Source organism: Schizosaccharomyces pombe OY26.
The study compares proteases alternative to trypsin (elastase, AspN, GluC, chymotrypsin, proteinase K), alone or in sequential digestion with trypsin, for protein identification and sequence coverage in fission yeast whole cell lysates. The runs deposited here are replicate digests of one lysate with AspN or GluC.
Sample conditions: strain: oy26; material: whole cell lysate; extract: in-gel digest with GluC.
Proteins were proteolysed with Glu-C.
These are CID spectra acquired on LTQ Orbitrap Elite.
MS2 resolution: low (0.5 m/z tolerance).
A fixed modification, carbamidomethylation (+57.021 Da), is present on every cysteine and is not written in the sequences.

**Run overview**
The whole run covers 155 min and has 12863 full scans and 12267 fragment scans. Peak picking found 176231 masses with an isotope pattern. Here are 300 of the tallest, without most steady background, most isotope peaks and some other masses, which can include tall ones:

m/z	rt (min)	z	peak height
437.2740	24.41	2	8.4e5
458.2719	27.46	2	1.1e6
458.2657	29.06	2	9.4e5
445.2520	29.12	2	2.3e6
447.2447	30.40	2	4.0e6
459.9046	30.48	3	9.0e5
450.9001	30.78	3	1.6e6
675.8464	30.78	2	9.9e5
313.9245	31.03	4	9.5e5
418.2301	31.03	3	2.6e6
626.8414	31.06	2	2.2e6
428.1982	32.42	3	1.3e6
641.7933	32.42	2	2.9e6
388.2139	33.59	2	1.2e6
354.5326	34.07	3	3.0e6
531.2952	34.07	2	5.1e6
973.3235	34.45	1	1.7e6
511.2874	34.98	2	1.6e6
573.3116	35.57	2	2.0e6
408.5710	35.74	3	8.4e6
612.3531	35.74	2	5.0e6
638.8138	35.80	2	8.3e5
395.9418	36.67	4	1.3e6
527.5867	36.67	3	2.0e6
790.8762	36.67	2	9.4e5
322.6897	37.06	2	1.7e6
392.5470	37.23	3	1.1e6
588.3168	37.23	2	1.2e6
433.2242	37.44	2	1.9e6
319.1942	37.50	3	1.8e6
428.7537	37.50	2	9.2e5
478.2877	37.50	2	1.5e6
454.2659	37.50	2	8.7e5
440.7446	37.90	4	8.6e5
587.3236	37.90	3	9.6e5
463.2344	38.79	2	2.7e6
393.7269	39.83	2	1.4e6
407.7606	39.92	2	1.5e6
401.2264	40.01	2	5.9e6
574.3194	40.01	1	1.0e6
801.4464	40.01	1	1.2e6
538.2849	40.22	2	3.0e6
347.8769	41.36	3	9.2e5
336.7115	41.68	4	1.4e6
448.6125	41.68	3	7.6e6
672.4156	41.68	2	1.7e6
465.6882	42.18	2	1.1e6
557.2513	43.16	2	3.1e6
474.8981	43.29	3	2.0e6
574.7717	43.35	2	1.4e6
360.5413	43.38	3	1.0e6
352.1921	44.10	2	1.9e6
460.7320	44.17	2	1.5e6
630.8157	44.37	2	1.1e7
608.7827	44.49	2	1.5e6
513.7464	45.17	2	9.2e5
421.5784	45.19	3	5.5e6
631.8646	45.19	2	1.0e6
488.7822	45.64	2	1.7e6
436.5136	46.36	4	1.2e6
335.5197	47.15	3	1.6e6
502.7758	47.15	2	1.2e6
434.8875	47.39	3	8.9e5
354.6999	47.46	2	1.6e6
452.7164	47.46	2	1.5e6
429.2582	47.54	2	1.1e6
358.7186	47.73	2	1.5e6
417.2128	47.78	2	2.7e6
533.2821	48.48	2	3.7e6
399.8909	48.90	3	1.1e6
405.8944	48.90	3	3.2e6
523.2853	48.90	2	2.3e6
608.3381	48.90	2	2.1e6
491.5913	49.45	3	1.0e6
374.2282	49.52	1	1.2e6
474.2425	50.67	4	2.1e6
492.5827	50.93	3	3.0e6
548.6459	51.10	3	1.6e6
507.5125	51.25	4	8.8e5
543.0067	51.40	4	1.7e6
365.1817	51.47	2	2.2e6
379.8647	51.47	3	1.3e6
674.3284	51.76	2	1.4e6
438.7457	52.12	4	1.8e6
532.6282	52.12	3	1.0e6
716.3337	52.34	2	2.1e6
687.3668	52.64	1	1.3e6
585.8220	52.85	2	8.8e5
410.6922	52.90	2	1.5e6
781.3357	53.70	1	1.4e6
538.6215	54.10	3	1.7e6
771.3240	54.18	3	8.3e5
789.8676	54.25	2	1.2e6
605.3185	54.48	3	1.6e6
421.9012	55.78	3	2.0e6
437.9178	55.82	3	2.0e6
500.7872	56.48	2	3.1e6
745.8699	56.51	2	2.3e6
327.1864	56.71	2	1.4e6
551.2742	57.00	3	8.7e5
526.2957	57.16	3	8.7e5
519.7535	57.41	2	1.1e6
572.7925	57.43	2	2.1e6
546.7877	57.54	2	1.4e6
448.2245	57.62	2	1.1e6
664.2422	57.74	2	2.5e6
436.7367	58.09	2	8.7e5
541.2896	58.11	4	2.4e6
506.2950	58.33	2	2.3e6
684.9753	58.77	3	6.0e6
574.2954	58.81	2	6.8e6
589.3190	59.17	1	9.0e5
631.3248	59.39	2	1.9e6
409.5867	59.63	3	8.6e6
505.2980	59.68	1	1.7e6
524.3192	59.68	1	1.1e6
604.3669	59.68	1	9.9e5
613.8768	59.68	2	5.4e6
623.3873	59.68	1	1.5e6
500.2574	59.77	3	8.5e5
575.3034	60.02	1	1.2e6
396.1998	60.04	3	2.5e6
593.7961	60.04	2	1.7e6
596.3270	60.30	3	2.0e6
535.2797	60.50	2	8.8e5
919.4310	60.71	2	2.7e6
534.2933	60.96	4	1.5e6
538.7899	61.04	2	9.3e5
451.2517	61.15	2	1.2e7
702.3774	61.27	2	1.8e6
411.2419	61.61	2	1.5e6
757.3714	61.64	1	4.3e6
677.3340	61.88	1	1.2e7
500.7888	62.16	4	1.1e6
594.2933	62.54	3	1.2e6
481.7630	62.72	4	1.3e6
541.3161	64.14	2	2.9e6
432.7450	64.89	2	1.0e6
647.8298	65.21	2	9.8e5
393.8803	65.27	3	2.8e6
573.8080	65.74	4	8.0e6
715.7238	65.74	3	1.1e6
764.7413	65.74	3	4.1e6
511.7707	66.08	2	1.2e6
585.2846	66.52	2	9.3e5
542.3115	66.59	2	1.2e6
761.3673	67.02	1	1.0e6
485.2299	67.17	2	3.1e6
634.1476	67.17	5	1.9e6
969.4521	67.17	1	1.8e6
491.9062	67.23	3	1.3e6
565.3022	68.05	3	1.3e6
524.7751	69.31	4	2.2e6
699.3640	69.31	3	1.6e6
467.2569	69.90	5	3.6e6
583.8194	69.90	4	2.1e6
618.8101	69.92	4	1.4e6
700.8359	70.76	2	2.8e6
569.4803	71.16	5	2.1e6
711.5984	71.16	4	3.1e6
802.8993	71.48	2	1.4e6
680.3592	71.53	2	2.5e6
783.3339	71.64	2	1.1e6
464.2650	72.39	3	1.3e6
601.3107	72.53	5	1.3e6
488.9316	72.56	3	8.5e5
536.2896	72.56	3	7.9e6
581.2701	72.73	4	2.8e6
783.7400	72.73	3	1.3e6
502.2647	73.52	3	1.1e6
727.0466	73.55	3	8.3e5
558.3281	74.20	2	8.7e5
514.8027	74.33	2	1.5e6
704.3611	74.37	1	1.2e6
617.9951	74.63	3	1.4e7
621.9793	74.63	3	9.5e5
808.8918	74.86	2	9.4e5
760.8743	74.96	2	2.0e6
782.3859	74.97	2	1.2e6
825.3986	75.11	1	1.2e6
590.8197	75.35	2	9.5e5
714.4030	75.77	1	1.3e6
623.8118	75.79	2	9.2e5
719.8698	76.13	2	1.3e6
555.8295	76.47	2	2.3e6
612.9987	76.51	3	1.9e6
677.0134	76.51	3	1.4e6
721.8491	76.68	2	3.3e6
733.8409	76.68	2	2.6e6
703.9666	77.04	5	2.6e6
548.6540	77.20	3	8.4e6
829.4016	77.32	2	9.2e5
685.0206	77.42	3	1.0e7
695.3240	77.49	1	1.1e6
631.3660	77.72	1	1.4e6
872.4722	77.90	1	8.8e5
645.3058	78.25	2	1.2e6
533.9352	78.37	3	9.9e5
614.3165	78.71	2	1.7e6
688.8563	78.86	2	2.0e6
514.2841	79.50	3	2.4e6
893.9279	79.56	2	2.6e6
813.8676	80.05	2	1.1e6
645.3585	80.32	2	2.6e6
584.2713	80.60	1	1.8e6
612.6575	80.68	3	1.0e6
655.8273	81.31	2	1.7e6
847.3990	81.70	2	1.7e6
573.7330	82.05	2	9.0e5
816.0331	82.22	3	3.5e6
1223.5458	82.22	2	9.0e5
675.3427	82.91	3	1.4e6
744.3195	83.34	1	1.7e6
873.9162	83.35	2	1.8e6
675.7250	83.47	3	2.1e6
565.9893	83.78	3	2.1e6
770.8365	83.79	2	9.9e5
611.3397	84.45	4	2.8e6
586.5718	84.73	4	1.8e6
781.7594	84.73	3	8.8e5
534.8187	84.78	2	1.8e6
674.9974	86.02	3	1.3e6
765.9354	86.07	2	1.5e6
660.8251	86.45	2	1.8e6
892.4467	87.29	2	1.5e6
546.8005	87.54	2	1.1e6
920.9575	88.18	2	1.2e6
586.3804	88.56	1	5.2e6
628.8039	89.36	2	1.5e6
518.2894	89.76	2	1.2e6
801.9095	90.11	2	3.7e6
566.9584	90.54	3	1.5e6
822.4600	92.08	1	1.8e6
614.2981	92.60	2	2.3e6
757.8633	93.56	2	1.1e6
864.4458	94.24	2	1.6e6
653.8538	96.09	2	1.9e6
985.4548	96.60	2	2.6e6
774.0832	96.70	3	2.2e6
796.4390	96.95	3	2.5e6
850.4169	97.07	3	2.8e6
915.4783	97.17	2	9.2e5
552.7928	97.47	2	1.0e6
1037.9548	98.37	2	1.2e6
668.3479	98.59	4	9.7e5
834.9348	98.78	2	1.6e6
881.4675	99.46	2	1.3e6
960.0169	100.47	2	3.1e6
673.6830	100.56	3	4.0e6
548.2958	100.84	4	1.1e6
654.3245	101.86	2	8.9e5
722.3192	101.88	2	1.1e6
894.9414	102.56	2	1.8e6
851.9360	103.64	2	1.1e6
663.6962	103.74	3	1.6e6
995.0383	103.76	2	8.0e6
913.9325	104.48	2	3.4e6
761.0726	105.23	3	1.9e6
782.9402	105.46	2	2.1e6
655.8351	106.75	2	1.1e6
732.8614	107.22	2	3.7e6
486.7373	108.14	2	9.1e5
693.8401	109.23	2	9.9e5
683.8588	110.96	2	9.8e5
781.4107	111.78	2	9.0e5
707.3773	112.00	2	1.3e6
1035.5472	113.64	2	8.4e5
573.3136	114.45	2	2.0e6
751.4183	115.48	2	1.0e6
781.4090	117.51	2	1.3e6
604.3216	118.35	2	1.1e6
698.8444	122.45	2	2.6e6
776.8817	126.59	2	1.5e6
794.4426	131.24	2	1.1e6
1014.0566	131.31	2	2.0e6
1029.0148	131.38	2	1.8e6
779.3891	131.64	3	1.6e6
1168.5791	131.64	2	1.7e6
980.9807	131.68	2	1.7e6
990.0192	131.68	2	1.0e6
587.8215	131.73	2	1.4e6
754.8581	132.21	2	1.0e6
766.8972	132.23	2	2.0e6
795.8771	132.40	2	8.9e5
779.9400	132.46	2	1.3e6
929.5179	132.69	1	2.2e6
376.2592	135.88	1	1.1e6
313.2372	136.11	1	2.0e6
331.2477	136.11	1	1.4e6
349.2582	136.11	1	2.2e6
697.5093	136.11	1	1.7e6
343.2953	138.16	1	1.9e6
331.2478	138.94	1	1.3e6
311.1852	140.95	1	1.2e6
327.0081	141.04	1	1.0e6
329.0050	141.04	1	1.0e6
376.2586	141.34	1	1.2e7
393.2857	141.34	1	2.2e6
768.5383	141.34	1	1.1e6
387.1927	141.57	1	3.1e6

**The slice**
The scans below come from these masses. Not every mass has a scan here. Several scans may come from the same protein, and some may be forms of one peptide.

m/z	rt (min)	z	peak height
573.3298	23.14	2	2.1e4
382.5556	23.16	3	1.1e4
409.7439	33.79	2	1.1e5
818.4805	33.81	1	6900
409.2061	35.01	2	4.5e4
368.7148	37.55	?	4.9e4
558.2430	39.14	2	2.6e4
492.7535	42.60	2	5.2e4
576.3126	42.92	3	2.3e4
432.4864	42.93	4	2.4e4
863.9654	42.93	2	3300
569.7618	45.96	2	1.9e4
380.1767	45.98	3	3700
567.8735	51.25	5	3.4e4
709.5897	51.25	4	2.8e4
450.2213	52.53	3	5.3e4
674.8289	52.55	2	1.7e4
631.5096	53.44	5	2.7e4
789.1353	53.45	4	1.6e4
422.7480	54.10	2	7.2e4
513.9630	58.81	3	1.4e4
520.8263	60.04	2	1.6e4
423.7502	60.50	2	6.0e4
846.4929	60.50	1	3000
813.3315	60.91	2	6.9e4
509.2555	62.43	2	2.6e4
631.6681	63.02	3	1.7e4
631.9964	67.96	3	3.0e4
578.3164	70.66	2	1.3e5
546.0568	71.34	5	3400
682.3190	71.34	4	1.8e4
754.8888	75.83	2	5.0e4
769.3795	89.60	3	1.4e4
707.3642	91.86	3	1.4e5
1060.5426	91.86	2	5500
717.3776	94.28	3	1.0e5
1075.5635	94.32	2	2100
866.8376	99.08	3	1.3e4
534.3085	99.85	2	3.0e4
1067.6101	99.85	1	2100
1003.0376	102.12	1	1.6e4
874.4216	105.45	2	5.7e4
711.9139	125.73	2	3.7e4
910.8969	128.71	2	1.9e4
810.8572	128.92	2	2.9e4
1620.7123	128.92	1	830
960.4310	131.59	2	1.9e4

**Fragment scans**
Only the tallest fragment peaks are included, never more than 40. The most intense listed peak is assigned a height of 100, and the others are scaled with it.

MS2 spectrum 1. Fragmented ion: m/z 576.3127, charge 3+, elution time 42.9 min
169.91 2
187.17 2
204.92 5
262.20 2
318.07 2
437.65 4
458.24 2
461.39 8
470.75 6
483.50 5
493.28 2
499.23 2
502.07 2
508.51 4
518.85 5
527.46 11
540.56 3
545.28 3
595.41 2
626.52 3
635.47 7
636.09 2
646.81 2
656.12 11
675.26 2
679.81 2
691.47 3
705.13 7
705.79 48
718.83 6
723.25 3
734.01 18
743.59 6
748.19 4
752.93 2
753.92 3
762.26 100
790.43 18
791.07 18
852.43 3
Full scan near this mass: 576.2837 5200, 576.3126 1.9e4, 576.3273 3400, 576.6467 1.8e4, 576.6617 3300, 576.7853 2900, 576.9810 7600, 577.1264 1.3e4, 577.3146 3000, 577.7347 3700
Best match: IKKFRAEHGQDVIGE
Match confidence: confident, 98%
From: Probable citrate synthase, mitochondrial (cit1, Q10306)
Labelled peaks: 204.92: y2 +GE, 743.59: y13 2+, 656.12: b11 2+, 705.79: b12 2+ +V, 762.26: b13 2+ +I, 790.43: b14 2+ +G, 752.93: b13-H2O 2+, 527.46: b14 3+ or y10 2+

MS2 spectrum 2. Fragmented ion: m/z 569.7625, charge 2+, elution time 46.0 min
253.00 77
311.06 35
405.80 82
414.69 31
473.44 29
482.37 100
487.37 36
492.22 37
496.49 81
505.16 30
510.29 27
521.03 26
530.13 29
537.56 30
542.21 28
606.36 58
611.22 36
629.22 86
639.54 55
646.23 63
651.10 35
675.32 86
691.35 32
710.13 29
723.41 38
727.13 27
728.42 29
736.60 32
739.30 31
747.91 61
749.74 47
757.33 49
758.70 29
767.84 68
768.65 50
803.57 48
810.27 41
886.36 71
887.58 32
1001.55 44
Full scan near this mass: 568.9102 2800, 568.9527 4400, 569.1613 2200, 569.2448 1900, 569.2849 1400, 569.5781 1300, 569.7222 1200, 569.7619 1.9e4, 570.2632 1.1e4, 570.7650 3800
Best match: HDSAFAKAYE
Match confidence: confident, 99%
From: Probable citrate synthase, mitochondrial (cit1, Q10306)
Labelled peaks: 311.06: y2 +YE, 510.29: y4 +KA, 728.42: y6 +FA, 886.36: y8 +SA, 1001.55: y9 +D, 253.00: b2 +HD, 629.22: b6, 757.33: b7 +K, 611.22: b6-H2O, 739.30: b7-H2O, 530.13: a5

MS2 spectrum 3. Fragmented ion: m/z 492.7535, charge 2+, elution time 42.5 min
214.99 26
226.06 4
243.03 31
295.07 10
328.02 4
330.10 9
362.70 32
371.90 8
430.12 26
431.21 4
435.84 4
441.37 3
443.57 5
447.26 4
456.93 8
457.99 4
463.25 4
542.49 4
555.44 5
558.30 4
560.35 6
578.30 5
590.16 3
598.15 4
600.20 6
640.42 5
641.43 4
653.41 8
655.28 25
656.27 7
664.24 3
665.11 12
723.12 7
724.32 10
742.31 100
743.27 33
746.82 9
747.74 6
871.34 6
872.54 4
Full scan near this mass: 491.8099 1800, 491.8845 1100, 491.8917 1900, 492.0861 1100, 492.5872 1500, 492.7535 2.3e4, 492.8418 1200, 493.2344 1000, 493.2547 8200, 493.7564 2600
Best match: LESPQGPKE
Match confidence: tentative, 50%
Other contenders: IESPQGPKE (tentative, 50%)
I/L variants: identical fragment masses.
From: Eukaryotic translation initiation factor 5B (SPAC56F8.03, Q10251)
Labelled peaks (best match): 430.12: y4, 558.30: y5 +Q, 655.28: y6 +P, 742.31: y7 +S, 871.34: y8 +E, 243.03: b2 +LE, 330.10: b3 +S, 724.32: y7-H2O, 362.70: y7-H2O 2+, 214.99: a2, 431.21: y4 iso1, 656.27: y6 iso1, 743.27: y7 iso1, 872.54: y8 iso1

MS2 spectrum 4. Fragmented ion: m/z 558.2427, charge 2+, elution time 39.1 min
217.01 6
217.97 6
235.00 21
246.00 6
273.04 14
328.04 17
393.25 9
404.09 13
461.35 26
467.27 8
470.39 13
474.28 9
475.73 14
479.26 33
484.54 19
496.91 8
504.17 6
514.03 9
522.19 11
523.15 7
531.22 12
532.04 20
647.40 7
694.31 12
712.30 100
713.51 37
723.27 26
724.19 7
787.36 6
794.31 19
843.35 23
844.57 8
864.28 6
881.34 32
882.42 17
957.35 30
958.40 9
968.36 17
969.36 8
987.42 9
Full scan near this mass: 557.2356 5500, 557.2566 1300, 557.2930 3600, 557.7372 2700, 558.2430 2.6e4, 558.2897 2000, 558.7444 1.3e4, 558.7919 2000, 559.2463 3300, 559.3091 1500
Best match: SANMYRASSE
Match confidence: confident, 99%
From: Proteasomal ubiquitin receptor ADRM1 homolog rpn1302 (rpn1302, Q9USM1)
Labelled peaks: 235.00: y2 +SE, 393.25: y4 +AS, 712.30: y6 +YR, 843.35: y7 +M, 957.35: y8 +N, 479.26: y8 2+, 273.04: b3 +SAN, 404.09: b4 +M, 723.27: b6 +YR, 794.31: b7 +A, 881.34: b8 +S, 968.36: b9 +S, 217.01: y2-H2O, 217.97: y2-NH3, 531.22: y5-H2O, 694.31: y6-H2O, 864.28: b8-NH3, 724.19: b6 iso1, 882.42: b8 iso1, 958.40: y8 iso1, 969.36: b9 iso1

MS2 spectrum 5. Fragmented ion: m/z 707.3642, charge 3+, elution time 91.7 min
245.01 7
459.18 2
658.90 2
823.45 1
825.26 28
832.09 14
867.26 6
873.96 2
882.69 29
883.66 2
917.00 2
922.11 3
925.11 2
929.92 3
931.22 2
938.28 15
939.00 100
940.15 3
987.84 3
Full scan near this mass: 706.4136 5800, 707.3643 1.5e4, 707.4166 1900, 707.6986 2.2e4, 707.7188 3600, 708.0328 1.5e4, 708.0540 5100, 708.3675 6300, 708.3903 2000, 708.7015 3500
Best match: GSVLDPNEGIRFRGYTIPE
Match confidence: fairly confident, 90%
From: Probable citrate synthase, mitochondrial (cit1, Q10306)
Labelled peaks: 245.01: y2 +PE, 459.18: y4 +TI, 825.26: y14 2+, 882.69: y15 2+ +D, 938.28: b17 2+

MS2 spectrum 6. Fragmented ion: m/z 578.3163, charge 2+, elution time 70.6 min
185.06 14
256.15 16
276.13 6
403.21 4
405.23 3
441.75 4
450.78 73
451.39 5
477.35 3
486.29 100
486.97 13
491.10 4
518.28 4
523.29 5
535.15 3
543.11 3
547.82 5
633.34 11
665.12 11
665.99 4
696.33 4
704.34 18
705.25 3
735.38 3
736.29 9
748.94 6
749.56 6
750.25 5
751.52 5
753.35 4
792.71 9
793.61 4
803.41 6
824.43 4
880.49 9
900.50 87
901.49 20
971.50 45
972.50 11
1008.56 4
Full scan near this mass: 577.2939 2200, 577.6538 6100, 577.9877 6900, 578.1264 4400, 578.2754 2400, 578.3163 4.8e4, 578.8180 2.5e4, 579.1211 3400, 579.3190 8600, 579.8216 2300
Best match: AIAPVADIEKE
Match confidence: confident, 99%
From: Deubiquitination-protection protein dph1 (dph1, Q10169)
Labelled peaks: 276.13: y2 +KE, 405.23: y3 +E, 518.28: y4 +I, 633.34: y5 +D, 704.34: y6 +A, 803.41: y7 +V, 900.50: y8 +P, 450.78: y8 2+, 971.50: y9 +A, 486.29: y9 2+, 185.06: b2 +AI, 256.15: b3 +A, 523.29: b6 +PVA, 751.52: b8 +DI, 880.49: b9 +E, 1008.56: b10 +K, 441.75: y8-H2O 2+, 705.25: y6 iso1, 901.49: y8 iso1, 972.50: y9 iso1

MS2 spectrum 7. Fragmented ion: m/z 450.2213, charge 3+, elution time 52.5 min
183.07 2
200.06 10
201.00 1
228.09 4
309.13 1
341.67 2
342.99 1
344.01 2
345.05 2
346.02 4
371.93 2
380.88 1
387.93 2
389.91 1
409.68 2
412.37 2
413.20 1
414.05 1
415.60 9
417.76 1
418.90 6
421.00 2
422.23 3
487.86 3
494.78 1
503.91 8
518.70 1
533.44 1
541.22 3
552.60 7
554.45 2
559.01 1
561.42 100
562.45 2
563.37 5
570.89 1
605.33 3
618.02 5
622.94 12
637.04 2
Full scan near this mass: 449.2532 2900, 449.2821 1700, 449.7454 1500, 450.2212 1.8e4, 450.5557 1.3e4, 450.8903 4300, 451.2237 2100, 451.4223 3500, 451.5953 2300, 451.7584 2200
Best match: NIDYTHSRTLE
Match confidence: confident, 99%
From: Proteasomal ubiquitin receptor ADRM1 homolog rpn1302 (rpn1302, Q9USM1)
Labelled peaks: 605.33: y5, 371.93: y6 2+ +H, 422.23: y7 2+ +T, 503.91: y8 2+ +Y, 561.42: y9 2+ +D, 618.02: y10 2+ +I, 228.09: b2 +NI, 200.06: a2

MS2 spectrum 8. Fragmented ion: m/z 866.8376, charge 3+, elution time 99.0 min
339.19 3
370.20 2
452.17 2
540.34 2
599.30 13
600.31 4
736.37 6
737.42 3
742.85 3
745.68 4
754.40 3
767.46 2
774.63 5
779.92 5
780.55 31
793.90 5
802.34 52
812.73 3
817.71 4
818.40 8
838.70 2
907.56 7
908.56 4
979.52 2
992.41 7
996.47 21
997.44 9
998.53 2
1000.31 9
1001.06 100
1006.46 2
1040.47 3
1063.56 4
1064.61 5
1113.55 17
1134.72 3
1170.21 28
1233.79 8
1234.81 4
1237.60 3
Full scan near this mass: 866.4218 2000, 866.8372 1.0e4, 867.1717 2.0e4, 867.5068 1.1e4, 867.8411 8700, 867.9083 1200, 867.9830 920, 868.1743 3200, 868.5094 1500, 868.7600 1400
Best match: GVLRINTPIVAVKQLPNGEPQIIE
Match confidence: fairly confident, 90%
From: Eukaryotic translation initiation factor 5B (SPAC56F8.03, Q10251)
Labelled peaks: 599.30: y5, 996.47: y9, 1237.60: y11 +QL, 818.40: y15 2+, 754.40: b7, 1063.56: b10 +PIV, 1134.72: b11 +A, 1233.79: b12 +V, 745.68: b14 2+ +KQ, 802.34: b15 2+ +L, 907.56: b17 2+ +PN, 1001.06: b19 2+ +GE, 1113.55: b21 2+ +PQ, 780.55: b22 3+ +I, 767.46: y7-H2O, 979.52: y9-NH3, 600.31: y5 iso1, 997.44: y9 iso1, 1234.81: b12 iso1

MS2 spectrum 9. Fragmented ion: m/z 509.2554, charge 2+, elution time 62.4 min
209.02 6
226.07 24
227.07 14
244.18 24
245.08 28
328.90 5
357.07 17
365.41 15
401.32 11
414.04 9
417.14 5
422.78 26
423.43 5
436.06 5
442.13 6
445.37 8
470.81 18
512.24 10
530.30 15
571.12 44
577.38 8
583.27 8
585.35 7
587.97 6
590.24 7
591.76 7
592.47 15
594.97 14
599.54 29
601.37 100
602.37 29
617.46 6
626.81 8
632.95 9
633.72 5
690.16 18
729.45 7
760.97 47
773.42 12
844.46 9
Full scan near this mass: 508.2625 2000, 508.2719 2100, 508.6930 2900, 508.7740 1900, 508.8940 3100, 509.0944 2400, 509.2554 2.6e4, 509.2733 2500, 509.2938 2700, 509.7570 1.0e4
Best match: (ac)-MDKLSRPE
Match confidence: confident, 99%
From: Sorting nexin-3 (snx3, O94291)
Labelled peaks: 245.08: y2 +PE, 401.32: y3 +R, 601.37: y5 +LS, 729.45: y6 +K, 365.41: y6 2+, 844.46: y7 +D, 422.78: y7 2+, 417.14: b3 +(ac)-MDK, 530.30: b4 +L, 617.46: b5 +S, 773.42: b6 +R, 583.27: y5-H2O, 512.24: b4-H2O, 602.37: y5 iso1

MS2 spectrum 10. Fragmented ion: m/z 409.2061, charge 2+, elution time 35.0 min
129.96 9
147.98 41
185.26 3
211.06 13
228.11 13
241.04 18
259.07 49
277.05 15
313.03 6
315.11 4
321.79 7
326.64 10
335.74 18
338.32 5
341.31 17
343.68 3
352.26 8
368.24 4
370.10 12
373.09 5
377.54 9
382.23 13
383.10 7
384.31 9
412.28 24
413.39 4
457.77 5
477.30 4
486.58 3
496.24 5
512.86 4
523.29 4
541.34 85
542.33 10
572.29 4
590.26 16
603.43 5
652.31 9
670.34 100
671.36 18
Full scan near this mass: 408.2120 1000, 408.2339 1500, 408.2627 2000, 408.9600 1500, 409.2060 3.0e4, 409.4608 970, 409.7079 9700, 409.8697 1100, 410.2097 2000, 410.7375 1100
Best match: ARIAEEE
Match confidence: leaning, 80%
Other contenders: something else (doubtful, 20%)
From: Eukaryotic translation initiation factor 5B (SPAC56F8.03, Q10251), if the peptide is right
Labelled peaks: 147.98: y1 +E, 277.05: y2 +E, 477.30: y4 +AE, 590.26: y5 +I, 228.11: b2 +AR, 341.31: b3 +I, 412.28: b4 +A, 541.34: b5 +E, 670.34: b6 +E, 335.74: b6 2+, 259.07: y2-H2O, 572.29: y5-H2O, 211.06: b2-NH3, 523.29: b5-H2O, 652.31: b6-H2O, 384.31: a4, 413.39: b4 iso1, 542.33: b5 iso1, 671.36: b6 iso1

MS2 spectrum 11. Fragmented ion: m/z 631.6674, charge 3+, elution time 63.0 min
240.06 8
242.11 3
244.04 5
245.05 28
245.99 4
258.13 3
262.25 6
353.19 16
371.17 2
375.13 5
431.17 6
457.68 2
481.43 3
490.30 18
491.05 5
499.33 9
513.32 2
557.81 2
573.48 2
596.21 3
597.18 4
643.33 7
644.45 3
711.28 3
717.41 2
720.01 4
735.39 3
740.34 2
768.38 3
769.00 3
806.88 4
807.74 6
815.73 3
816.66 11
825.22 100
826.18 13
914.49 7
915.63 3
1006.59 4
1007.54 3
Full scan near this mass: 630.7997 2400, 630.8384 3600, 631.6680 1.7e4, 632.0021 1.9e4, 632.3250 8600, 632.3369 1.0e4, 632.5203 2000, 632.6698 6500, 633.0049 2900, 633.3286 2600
Best match: CQKLLPSSPNGKQPLPE
Match confidence: fairly confident, 90%
From: Probable citrate synthase, mitochondrial (cit1, Q10306)
Labelled peaks: 245.05: y2 +PE, 711.28: y6, 490.30: y9 2+ +PNG, 643.33: b5, 740.34: b6 +P, 914.49: b8 +SS, 457.68: b8 2+, 720.01: b13 2+, 825.22: b15 2+ +PL, 644.45: b5 iso1, 915.63: b8 iso1

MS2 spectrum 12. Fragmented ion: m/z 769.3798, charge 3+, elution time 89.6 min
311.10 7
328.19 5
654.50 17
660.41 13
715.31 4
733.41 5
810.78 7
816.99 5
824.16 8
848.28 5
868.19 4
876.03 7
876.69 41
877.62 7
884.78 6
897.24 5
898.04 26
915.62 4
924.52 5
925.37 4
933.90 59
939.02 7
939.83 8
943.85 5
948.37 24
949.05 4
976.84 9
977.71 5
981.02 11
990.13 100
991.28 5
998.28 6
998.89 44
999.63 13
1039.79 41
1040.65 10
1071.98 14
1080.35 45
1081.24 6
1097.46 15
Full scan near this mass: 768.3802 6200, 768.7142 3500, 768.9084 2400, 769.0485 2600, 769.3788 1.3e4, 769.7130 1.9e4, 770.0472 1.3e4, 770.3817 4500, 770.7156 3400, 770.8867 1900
Best match: IDVINPQTHGIGRNMFTTYE
Match confidence: confident, 99%
From: Sorting nexin-3 (snx3, O94291)
Labelled peaks: 311.10: y2 +YE, 660.41: y5 +FTT, 876.69: y15 2+, 933.90: y16 2+ +N, 990.13: y17 2+ +I, 1039.79: y18 2+ +V, 1097.46: y19 2+ +D, 328.19: b3 +IDV, 824.16: b15 2+, 948.37: b17 2+ +FT, 998.89: b18 2+ +T, 1080.35: b19 2+ +Y, 924.52: y16-H2O 2+, 981.02: y17-H2O 2+, 654.50: y17-H2O 3+, 939.02: b17-H2O 2+

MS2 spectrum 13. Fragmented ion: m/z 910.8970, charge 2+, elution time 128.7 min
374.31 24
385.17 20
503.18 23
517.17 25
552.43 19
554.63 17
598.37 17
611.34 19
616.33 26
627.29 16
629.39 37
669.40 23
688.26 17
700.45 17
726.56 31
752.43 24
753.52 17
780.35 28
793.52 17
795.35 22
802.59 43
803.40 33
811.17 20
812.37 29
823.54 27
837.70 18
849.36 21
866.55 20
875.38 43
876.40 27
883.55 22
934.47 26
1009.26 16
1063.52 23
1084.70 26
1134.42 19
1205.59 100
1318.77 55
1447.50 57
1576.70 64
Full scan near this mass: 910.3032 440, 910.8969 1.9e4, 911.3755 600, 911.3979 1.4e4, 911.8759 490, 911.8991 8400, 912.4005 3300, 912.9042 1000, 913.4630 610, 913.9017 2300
Best match: AEAVFDDWEAALEEPE
Match confidence: fairly confident, 90%
From: Eukaryotic translation initiation factor 5B (SPAC56F8.03, Q10251)
Labelled peaks: 374.31: y3 +EPE, 503.18: y4 +E, 616.33: y5 +L, 934.47: b8, 1063.52: b9 +E, 1134.42: b10 +A, 1205.59: b11 +A, 1318.77: b12 +L, 1576.70: b14 +EE, 598.37: y5-H2O, 669.40: y6-H2O

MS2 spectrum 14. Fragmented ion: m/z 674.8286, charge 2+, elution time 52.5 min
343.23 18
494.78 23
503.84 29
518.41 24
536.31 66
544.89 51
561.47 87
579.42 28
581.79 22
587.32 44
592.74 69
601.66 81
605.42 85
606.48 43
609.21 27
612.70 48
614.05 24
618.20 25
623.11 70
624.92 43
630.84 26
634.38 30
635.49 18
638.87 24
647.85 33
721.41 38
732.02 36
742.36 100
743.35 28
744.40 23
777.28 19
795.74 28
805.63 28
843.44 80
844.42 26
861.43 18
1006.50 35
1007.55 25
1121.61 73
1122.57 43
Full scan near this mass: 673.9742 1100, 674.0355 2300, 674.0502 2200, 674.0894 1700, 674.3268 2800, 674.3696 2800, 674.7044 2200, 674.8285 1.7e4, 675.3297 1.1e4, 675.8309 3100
The same neutral mass as scan 7, at another charge and at about the same time. Shared peaks include that scan's y5, y8 2+ and y9 2+.
Best match: NIDYTHSRTLE
Match confidence: confident, 99%
From: Proteasomal ubiquitin receptor ADRM1 homolog rpn1302 (rpn1302, Q9USM1)
Labelled peaks: 518.41: y4, 605.42: y5 +S, 742.36: y6 +H, 843.44: y7 +T, 1006.50: y8 +Y, 503.84: y8 2+, 1121.61: y9 +D, 561.47: y9 2+, 343.23: b3 +NID, 544.89: b9 2+, 606.48: y5 iso1, 743.35: y6 iso1, 844.42: y7 iso1, 1007.55: y8 iso1, 1122.57: y9 iso1

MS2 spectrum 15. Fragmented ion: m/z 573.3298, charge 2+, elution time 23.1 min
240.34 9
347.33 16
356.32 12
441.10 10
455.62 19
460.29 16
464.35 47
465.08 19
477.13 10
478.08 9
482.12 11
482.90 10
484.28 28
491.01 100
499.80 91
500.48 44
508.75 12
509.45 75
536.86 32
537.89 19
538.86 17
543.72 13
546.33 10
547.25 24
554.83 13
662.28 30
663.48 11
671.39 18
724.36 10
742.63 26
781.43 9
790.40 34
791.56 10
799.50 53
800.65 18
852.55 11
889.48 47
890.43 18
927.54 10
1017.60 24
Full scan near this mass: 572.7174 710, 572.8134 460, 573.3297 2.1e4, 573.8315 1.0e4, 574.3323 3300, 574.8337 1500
Best match: KKVKDAEKAE
Match confidence: confident, 99%
From: Uncharacterized RNA-binding protein C1827.05c (SPCC1827.05c, O74978)
Labelled peaks: 347.33: y3 +KAE, 547.25: y5 +AE, 662.28: y6 +D, 790.40: y7 +K, 889.48: y8 +V, 1017.60: y9 +K, 509.45: y9 2+, 356.32: b3 +KKV, 484.28: b4 +K, 799.50: b7 +DAE, 927.54: b8 +K, 464.35: b8 2+, 499.80: b9 2+ +A, 781.43: b7-H2O, 663.48: y6 iso1, 791.56: y7 iso1, 800.65: b7 iso1, 890.43: y8 iso1

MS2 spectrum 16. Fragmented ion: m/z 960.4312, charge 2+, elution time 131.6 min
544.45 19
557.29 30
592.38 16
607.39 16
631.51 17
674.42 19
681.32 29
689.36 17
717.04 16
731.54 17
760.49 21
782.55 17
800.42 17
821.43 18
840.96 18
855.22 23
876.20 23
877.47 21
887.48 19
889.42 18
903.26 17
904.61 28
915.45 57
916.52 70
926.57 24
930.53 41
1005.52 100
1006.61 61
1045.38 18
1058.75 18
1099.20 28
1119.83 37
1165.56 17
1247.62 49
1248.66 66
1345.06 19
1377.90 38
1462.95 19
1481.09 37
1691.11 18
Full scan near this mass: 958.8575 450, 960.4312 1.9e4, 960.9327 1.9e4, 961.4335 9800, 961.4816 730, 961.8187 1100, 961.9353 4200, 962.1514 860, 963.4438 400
Best match: no confident match

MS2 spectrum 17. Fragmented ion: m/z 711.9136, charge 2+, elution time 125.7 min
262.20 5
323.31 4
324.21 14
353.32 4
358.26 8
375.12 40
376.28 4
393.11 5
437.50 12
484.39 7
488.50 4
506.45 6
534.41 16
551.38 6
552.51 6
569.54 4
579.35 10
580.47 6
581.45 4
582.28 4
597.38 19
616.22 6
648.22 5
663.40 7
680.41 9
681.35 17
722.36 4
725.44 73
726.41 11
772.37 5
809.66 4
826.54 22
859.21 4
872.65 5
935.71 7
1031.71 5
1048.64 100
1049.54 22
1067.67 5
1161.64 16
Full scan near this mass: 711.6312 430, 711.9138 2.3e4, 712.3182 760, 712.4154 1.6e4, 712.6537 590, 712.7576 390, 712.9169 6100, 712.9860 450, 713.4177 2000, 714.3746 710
Best match: LLEQLQPLILNE
Match confidence: confident, 99%
From: Proteasomal ubiquitin receptor ADRM1 homolog rpn1302 (rpn1302, Q9USM1)
Labelled peaks: 262.20: y2 +NE, 375.12: y3 +L, 488.50: y4 +I, 826.54: y7 +QPL, 1067.67: y9 +QL, 484.39: b4, 597.38: b5 +L, 725.44: b6 +Q, 935.71: b8 +PL, 1048.64: b9 +I, 1161.64: b10 +L, 358.26: y3-NH3, 680.41: y6-H2O, 681.35: y6-NH3, 579.35: b5-H2O, 1031.71: b9-NH3, 569.54: a5, 376.28: y3 iso1, 726.41: b6 iso1, 1049.54: b9 iso1

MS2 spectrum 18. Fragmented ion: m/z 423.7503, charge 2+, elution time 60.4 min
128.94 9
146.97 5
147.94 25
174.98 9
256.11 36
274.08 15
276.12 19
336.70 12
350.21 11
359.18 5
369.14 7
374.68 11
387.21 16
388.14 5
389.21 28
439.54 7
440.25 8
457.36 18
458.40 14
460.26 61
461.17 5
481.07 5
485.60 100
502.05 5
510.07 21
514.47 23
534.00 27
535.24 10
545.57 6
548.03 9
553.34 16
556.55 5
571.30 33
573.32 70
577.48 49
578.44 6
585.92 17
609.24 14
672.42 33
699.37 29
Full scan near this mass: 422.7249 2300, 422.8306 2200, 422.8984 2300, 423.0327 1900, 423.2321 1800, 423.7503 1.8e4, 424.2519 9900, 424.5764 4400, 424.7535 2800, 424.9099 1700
Best match: SSVLALKE
Match confidence: confident, 99%
From: Deubiquitination-protection protein dph1 (dph1, Q10169)
Labelled peaks: 147.94: y1 +E, 276.12: y2 +K, 389.21: y3 +L, 460.26: y4 +A, 573.32: y5 +L, 672.42: y6 +V, 336.70: y6 2+, 174.98: b2 +SS, 274.08: b3 +V, 387.21: b4 +L, 571.30: b6 +AL, 699.37: b7 +K, 350.21: b7 2+, 256.11: b3-H2O, 369.14: b4-H2O, 440.25: b5-H2O, 553.34: b6-H2O, 146.97: a2, 359.18: a4, 388.14: b4 iso1, 461.17: y4 iso1

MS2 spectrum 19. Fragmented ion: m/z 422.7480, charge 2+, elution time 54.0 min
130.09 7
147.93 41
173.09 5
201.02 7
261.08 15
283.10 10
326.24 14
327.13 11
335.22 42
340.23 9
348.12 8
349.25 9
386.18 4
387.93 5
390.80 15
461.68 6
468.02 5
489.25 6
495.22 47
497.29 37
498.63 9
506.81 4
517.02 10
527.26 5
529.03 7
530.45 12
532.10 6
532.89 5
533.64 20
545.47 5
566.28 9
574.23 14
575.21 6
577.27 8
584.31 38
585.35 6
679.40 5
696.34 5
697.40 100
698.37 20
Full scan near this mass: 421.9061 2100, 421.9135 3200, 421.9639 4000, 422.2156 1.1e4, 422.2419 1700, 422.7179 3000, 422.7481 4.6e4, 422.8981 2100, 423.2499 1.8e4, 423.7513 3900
Best match: LGRVASLE
Match confidence: leaning, 65%
Other contenders: RVAVASLE (doubtful, 35%)
More than one sequence is compatible with the scan.
From: Eukaryotic translation initiation factor 5B (SPAC56F8.03, Q10251), if the peptide is right
Labelled peaks (best match): 147.93: y1 +E, 261.08: y2 +L, 348.12: y3 +S, 327.13: b3 +LGR, 497.29: b5 +VA, 584.31: b6 +S, 697.40: b7 +L, 349.25: b7 2+, 130.09: y1-H2O, 566.28: b6-H2O, 679.40: b7-H2O, 585.35: b6 iso1, 698.37: b7 iso1

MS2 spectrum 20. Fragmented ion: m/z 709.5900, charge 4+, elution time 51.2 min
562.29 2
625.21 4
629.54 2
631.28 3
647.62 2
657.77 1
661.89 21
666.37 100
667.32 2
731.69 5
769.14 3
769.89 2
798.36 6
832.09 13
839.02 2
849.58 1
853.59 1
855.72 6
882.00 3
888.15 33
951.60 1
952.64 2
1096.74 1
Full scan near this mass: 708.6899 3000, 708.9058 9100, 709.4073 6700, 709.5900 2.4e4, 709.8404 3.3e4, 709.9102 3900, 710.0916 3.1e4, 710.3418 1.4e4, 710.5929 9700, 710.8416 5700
Best match: SSPATSISVDEPQKDSKDDSEKVEKE
Match confidence: fairly confident, 90%
From: Eukaryotic translation initiation factor 5B (SPAC56F8.03, Q10251)
Labelled peaks: 647.62: y11 2+, 631.28: y16 3+, 798.36: y21 3+, 832.09: y22 3+ +T, 855.72: y23 3+ +A, 888.15: y24 3+ +P

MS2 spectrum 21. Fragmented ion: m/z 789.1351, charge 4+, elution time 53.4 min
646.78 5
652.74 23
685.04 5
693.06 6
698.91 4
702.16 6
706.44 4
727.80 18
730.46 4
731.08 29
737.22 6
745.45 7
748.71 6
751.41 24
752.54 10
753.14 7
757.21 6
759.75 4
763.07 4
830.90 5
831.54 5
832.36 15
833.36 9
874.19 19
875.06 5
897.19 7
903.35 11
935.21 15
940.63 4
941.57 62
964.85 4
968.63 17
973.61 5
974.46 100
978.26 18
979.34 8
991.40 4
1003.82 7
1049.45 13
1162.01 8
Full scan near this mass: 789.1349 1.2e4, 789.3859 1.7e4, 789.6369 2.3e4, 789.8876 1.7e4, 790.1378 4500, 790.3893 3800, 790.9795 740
Best match: HSIKDKEDSKTDKVDDIPQAAPAESNVSE
Match confidence: fairly confident, 90%
From: Eukaryotic translation initiation factor 5B (SPAC56F8.03, Q10251)
Labelled peaks: 832.36: y8, 903.35: y9 +A, 974.46: y10 +A, 978.26: b17 2+, 751.41: b20 3+ +PQA, 833.36: y8 iso1

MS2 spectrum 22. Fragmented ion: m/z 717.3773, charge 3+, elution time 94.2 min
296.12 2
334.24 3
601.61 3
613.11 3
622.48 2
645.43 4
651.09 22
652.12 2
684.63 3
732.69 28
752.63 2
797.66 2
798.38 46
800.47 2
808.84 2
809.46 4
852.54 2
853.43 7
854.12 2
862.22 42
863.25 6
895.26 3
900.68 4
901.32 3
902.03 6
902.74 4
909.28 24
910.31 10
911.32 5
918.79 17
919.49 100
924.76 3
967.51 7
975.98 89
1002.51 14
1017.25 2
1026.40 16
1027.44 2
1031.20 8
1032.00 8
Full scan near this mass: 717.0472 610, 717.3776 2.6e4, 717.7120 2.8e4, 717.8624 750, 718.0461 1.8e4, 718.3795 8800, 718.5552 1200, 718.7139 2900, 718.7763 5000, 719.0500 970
Best match: VTINQMYGGARGVRSLIWE
Match confidence: confident, 99%
From: Probable citrate synthase, mitochondrial (cit1, Q10306)
Labelled peaks: 334.24: y2 +WE, 622.48: y11 2+, 651.09: y12 2+ +G, 732.69: y13 2+ +Y, 798.38: y14 2+ +M, 862.22: y15 2+ +Q, 918.79: y16 2+ +N, 975.98: y17 2+ +I, 1026.40: y18 2+ +T, 752.63: b14 2+, 852.54: b16 2+ +SL, 909.28: b17 2+ +I, 1002.51: b18 2+ +W, 296.12: b3-H2O

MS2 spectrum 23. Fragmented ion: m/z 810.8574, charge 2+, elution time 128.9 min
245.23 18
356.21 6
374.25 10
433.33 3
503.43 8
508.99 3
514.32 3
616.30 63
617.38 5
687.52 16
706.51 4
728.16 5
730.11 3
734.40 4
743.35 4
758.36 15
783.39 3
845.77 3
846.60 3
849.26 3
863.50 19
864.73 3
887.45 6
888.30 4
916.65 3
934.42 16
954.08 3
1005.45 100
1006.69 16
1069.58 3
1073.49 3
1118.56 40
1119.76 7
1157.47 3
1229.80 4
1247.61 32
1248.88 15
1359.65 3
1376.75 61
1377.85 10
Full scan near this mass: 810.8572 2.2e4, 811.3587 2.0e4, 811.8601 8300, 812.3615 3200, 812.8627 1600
Against scan 13, this peptide measures about 200.08 Da lighter. The peaks in common include scan 13's y3, y4 and y5. Shifted by that mass: scan 13's b8 to 734.40 (b6 here), b9 to 863.50 (b7 here), b10 to 934.42 (b8 here), b11 to 1005.45 (b9 here), b12 to 1118.56 (b10 here).
Best match: AVFDDWEAALEEPE
Match confidence: confident, 99%
From: Eukaryotic translation initiation factor 5B (SPAC56F8.03, Q10251)
Labelled peaks: 245.23: y2 +PE, 374.25: y3 +E, 503.43: y4 +E, 616.30: y5 +L, 687.52: y6 +A, 758.36: y7 +A, 887.45: y8 +E, 1073.49: y9 +W, 433.33: b4, 734.40: b6 +DW, 863.50: b7 +E, 934.42: b8 +A, 1005.45: b9 +A, 1118.56: b10 +L, 1247.61: b11 +E, 1376.75: b12 +E, 356.21: y3-H2O, 1359.65: b12-NH3, 706.51: a6, 617.38: y5 iso1, 888.30: y8 iso1, 1377.85: b12 iso1

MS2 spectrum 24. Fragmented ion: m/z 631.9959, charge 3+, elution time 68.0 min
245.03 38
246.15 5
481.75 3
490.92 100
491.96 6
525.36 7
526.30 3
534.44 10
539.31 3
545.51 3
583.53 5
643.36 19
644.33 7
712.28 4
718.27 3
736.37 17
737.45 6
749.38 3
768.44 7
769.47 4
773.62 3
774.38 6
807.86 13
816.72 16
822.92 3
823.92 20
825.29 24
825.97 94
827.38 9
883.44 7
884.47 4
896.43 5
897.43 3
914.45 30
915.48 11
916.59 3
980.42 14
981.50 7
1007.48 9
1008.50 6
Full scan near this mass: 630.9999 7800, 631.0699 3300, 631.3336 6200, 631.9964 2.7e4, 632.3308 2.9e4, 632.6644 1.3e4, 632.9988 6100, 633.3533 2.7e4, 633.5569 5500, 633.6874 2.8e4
Relative to scan 11, this peptide measures about 0.99 Da heavier. The peaks in common include scan 11's b5, b8, b15 2+ and y2.
Best match: CQKLLPSSPN(deam)GKQPLPE
Match confidence: fairly confident, 85%
Other contenders: something else (doubtful, 15%)
From: Probable citrate synthase, mitochondrial (cit1, Q10306)
Labelled peaks: 245.03: y2 +PE, 768.44: y7, 883.44: y8 +N(deam), 980.42: y9 +P, 490.92: y9 2+, 534.44: y10 2+ +S, 643.36: b5, 827.38: b7 +PS, 914.45: b8 +S, 825.29: b15 2+, 481.75: y9-H2O 2+, 525.36: y10-H2O 2+, 896.43: b8-H2O, 816.72: b15-H2O 2+ or b15-NH3 2+, 644.33: b5 iso1, 769.47: y7 iso1, 884.47: y8 iso1, 915.48: b8 iso1, 981.50: y9 iso1

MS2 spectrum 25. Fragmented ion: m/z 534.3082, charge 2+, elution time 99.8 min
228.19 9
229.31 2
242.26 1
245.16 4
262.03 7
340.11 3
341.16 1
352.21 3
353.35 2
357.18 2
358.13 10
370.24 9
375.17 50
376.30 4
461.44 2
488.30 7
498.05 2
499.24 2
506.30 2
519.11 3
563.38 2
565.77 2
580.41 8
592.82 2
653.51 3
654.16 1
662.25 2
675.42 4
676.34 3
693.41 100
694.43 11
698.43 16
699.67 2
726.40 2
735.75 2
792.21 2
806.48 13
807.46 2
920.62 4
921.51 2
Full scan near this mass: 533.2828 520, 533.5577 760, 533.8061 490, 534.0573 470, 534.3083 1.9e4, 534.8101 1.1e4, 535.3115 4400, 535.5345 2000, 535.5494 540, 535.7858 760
Compared with scan 17, this peptide measures about 355.21 Da lighter. Shared peaks include scan 17's y2, y3 and y4. Moved by the same mass: that scan's b6 to 370.24 (b3 here), b8 to 580.41 (b5 here), b9 to 693.41 (b6 here), b10 to 806.48 (b7 here).
Best match: QLQPLILNE
Match confidence: confident, 99%
From: Proteasomal ubiquitin receptor ADRM1 homolog rpn1302 (rpn1302, Q9USM1)
Labelled peaks: 262.03: y2 +NE, 375.17: y3 +L, 488.30: y4 +I, 698.43: y6 +PL, 370.24: b3 +QLQ, 580.41: b5 +PL, 693.41: b6 +I, 806.48: b7 +L, 920.62: b8 +N, 245.16: y2-NH3, 358.13: y3-NH3, 352.21: b3-H2O, 675.42: b6-H2O, 376.30: y3 iso1, 694.43: b6 iso1, 807.46: b7 iso1

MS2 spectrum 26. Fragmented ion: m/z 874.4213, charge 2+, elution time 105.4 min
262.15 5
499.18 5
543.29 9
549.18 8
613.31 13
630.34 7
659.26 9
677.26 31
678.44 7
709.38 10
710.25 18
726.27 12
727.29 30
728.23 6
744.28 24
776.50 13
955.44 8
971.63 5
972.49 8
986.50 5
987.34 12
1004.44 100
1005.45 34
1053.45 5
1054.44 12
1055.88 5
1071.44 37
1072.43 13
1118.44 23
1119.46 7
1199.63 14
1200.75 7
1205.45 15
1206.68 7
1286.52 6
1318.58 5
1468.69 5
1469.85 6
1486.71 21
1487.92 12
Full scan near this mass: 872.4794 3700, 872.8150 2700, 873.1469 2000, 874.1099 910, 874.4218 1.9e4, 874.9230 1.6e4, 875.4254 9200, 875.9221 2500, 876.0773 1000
Best match: LANMLSNPMVQSSINE
Match confidence: confident, 99%
From: Deubiquitination-protection protein dph1 (dph1, Q10169)
Labelled peaks: 262.15: y2 +NE, 549.18: y5 +SSI, 677.26: y6 +Q, 776.50: y7 +V, 1004.44: y9 +PM, 1118.44: y10 +N, 1205.45: y11 +S, 1318.58: y12 +L, 543.29: b5, 630.34: b6 +S, 744.28: b7 +N, 972.49: b9 +PM, 1071.44: b10 +V, 1199.63: b11 +Q, 1286.52: b12 +S, 1486.71: b14 +SI, 659.26: y6-H2O, 986.50: y9-H2O, 987.34: y9-NH3, 613.31: b6-NH3, 726.27: b7-H2O, 727.29: b7-NH3, 955.44: b9-NH3, 1053.45: b10-H2O, 1054.44: b10-NH3, 1468.69: b14-H2O, 678.44: y6 iso1, 728.23: b7-NH3 iso1, 1005.45: y9 iso1, 1072.43: b10 iso1, 1119.46: y10 iso1, 1200.75: b11 iso1

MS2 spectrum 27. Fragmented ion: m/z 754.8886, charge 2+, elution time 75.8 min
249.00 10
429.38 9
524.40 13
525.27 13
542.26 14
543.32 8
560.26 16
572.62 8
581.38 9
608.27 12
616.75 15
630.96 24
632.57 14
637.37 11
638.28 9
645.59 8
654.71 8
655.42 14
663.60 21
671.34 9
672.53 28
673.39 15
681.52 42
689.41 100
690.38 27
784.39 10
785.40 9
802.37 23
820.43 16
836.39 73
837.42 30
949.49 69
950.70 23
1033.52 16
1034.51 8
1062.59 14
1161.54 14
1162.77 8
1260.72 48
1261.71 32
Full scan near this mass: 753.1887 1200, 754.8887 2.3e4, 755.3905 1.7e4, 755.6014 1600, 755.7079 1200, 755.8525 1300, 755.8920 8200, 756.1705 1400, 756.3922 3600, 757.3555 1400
Best match: SSGSQILFGRQVTE
Match confidence: confident, 99%
From: Eukaryotic translation initiation factor 5B (SPAC56F8.03, Q10251)
Labelled peaks: 249.00: y2 +TE, 689.41: y6, 836.39: y7 +F, 949.49: y8 +L, 1062.59: y9 +I, 560.26: b6, 820.43: b8 +LF, 1033.52: b10 +GR, 1161.54: b11 +Q, 581.38: b11 2+, 1260.72: b12 +V, 681.52: b13 2+ +T, 671.34: y6-H2O, 542.26: b6-H2O, 655.42: b7-H2O, 802.37: b8-H2O, 690.38: y6 iso1, 837.42: y7 iso1, 1034.51: b10 iso1, 1261.71: b12 iso1

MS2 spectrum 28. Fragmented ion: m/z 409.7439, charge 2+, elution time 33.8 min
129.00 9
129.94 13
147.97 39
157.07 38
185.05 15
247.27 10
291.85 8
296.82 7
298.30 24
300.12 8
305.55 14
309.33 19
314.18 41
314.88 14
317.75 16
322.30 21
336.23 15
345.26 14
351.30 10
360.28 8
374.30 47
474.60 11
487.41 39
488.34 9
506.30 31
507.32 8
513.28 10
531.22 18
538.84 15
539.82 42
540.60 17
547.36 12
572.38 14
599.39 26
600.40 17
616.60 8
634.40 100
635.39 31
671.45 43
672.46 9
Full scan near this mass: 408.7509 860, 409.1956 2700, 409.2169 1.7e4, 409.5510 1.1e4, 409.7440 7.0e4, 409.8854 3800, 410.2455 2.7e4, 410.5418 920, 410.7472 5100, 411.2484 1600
Best match: ALKKMVE
Match confidence: confident, 99%
From: Probable citrate synthase, mitochondrial (cit1, Q10306)
Labelled peaks: 147.97: y1 +E, 247.27: y2 +V, 506.30: y4 +KM, 634.40: y5 +K, 317.75: y5 2+, 374.30: y6 2+ +L, 185.05: b2 +AL, 572.38: b5 +KKM, 671.45: b6 +V, 157.07: a2, 507.32: y4 iso1, 635.39: y5 iso1, 672.46: b6 iso1

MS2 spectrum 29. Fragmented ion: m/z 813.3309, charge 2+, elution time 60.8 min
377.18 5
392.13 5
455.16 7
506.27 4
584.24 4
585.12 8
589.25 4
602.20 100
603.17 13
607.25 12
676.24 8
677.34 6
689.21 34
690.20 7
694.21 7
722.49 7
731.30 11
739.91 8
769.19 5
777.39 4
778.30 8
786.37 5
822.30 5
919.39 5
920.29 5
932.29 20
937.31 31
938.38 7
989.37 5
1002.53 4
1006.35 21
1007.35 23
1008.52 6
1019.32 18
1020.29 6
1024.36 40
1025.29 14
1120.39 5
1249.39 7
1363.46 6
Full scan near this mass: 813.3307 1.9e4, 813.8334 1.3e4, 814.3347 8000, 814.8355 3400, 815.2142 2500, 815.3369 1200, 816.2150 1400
Best match: YLDNTSQDSPQNDE
Match confidence: confident, 99%
From: Eukaryotic translation initiation factor 5B (SPAC56F8.03, Q10251)
Labelled peaks: 377.18: y3 +NDE, 602.20: y5 +PQ, 689.21: y6 +S, 932.29: y8 +QD, 1019.32: y9 +S, 1120.39: y10 +T, 392.13: b3 +YLD, 506.27: b4 +N, 607.25: b5 +T, 694.21: b6 +S, 822.30: b7 +Q, 937.31: b8 +D, 1024.36: b9 +S, 1249.39: b11 +PQ, 1363.46: b12 +N, 584.24: y5-H2O, 585.12: y5-NH3, 786.37: y7-H2O, 589.25: b5-H2O, 676.24: b6-H2O, 919.39: b8-H2O, 920.29: b8-NH3, 1006.35: b9-H2O, 1007.35: b9-NH3, 603.17: y5 iso1, 690.20: y6 iso1, 938.38: b8 iso1, 1008.52: b9-NH3 iso1, 1020.29: y9 iso1, 1025.29: b9 iso1

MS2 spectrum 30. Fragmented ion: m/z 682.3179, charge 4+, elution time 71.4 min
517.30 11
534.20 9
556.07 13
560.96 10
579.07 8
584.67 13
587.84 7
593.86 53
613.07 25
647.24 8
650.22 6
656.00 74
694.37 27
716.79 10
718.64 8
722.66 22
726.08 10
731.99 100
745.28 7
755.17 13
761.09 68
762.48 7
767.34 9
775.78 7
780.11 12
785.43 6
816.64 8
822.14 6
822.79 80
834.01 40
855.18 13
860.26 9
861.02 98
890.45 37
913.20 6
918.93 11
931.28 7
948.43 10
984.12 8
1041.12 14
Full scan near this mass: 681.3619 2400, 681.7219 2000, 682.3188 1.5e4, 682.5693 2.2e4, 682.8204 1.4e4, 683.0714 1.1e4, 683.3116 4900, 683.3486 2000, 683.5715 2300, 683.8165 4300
Best match: GKKGKKSGYADWEDDLGEDISGQNE
Match confidence: fairly confident, 95%
From: Eukaryotic translation initiation factor 5B (SPAC56F8.03, Q10251)
Labelled peaks: 534.20: y5, 647.24: y6 +I, 762.48: y7 +D, 948.43: y9 +GE, 560.96: b11 2+, 718.64: b13 2+ +WE, 775.78: b14 2+ +D, 556.07: b15 3+ +D, 593.86: b16 3+ +L, 918.93: b17 2+ +G, 656.00: b18 3+ +E, 731.99: b20 3+ +DI, 761.09: b21 3+ +S, 822.79: b23 3+ +GQ, 745.28: y7-NH3, 931.28: y9-NH3

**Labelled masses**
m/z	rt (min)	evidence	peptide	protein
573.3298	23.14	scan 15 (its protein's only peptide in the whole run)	KKVKDAEKAE	SPCC1827.05c (rests on one peptide)
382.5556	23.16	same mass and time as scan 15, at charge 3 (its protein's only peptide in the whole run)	KKVKDAEKAE	SPCC1827.05c (rests on one peptide)
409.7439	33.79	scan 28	ALKKMVE	cit1
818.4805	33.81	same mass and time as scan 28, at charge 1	ALKKMVE	cit1
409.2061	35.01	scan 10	ARIAEEE (uncertain)	SPAC56F8.03, if the peptide is right
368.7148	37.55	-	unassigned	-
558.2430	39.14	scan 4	SANMYRASSE	rpn1302
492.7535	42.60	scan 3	LESPQGPKE (I or L uncertain)	SPAC56F8.03
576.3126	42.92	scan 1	IKKFRAEHGQDVIGE	cit1
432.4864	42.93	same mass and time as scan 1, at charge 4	IKKFRAEHGQDVIGE	cit1
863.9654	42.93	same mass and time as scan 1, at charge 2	IKKFRAEHGQDVIGE	cit1
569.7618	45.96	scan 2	HDSAFAKAYE	cit1
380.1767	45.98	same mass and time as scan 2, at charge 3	HDSAFAKAYE	cit1
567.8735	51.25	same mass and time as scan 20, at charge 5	SSPATSISVDEPQKDSKDDSEKVEKE	SPAC56F8.03
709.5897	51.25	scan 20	SSPATSISVDEPQKDSKDDSEKVEKE	SPAC56F8.03
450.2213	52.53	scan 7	NIDYTHSRTLE	rpn1302
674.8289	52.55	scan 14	NIDYTHSRTLE	rpn1302
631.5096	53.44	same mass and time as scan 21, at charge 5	HSIKDKEDSKTDKVDDIPQAAPAESNVSE	SPAC56F8.03
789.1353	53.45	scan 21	HSIKDKEDSKTDKVDDIPQAAPAESNVSE	SPAC56F8.03
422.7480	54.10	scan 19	LGRVASLE (uncertain)	SPAC56F8.03, if the peptide is right
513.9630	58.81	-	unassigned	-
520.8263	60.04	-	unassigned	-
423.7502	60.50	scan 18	SSVLALKE	dph1
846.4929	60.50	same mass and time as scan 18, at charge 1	SSVLALKE	dph1
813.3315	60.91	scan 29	YLDNTSQDSPQNDE	SPAC56F8.03
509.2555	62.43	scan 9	(ac)-MDKLSRPE	snx3
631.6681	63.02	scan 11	CQKLLPSSPNGKQPLPE	cit1
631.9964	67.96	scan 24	CQKLLPSSPN(deam)GKQPLPE	cit1
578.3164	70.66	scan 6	AIAPVADIEKE	dph1
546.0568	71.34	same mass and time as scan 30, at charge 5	GKKGKKSGYADWEDDLGEDISGQNE	SPAC56F8.03
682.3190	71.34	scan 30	GKKGKKSGYADWEDDLGEDISGQNE	SPAC56F8.03
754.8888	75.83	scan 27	SSGSQILFGRQVTE	SPAC56F8.03
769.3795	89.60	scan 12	IDVINPQTHGIGRNMFTTYE	snx3
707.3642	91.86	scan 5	GSVLDPNEGIRFRGYTIPE	cit1
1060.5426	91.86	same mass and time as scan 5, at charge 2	GSVLDPNEGIRFRGYTIPE	cit1
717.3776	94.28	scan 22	VTINQMYGGARGVRSLIWE	cit1
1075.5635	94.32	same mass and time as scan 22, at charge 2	VTINQMYGGARGVRSLIWE	cit1
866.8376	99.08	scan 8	GVLRINTPIVAVKQLPNGEPQIIE	SPAC56F8.03
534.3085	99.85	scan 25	QLQPLILNE	rpn1302
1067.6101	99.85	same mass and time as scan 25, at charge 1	QLQPLILNE	rpn1302
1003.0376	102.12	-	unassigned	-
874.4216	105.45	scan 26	LANMLSNPMVQSSINE	dph1
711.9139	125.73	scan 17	LLEQLQPLILNE	rpn1302
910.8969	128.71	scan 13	AEAVFDDWEAALEEPE	SPAC56F8.03
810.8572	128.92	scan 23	AVFDDWEAALEEPE	SPAC56F8.03
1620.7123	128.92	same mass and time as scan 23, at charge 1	AVFDDWEAALEEPE	SPAC56F8.03
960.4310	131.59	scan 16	unassigned	-

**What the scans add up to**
- Scans 1, 2, 5, 11, 22, 24 and 28: 6 peptides of Probable citrate synthase, mitochondrial (cit1, Q10306). These scans cover residues 67-136, 196-205 and 475-481 of its 483 residues.
- Scans 3, 8, 13, 20, 21, 23, 27, 29 and 30: 9 peptides of Eukaryotic translation initiation factor 5B (SPAC56F8.03, Q10251). These scans cover residues 2-40, 80-88, 375-400, 413-428, 451-479, 968-991 and 1023-1036 of its 1079 residues. Scans 10 and 19 may belong here too.
- Scans 4, 7, 14, 17 and 25: 4 peptides of Proteasomal ubiquitin receptor ADRM1 homolog rpn1302 (rpn1302, Q9USM1). These scans cover residues 197-206 and 234-256 of its 388 residues.
- Scans 6, 18 and 26: 3 peptides of Deubiquitination-protection protein dph1 (dph1, Q10169). These scans cover residues 24-42 and 144-159 of its 354 residues.
- Scans 9 and 12: 2 peptides of Sorting nexin-3 (snx3, O94291). These scans cover residues 1-8 and 27-46 of its 143 residues.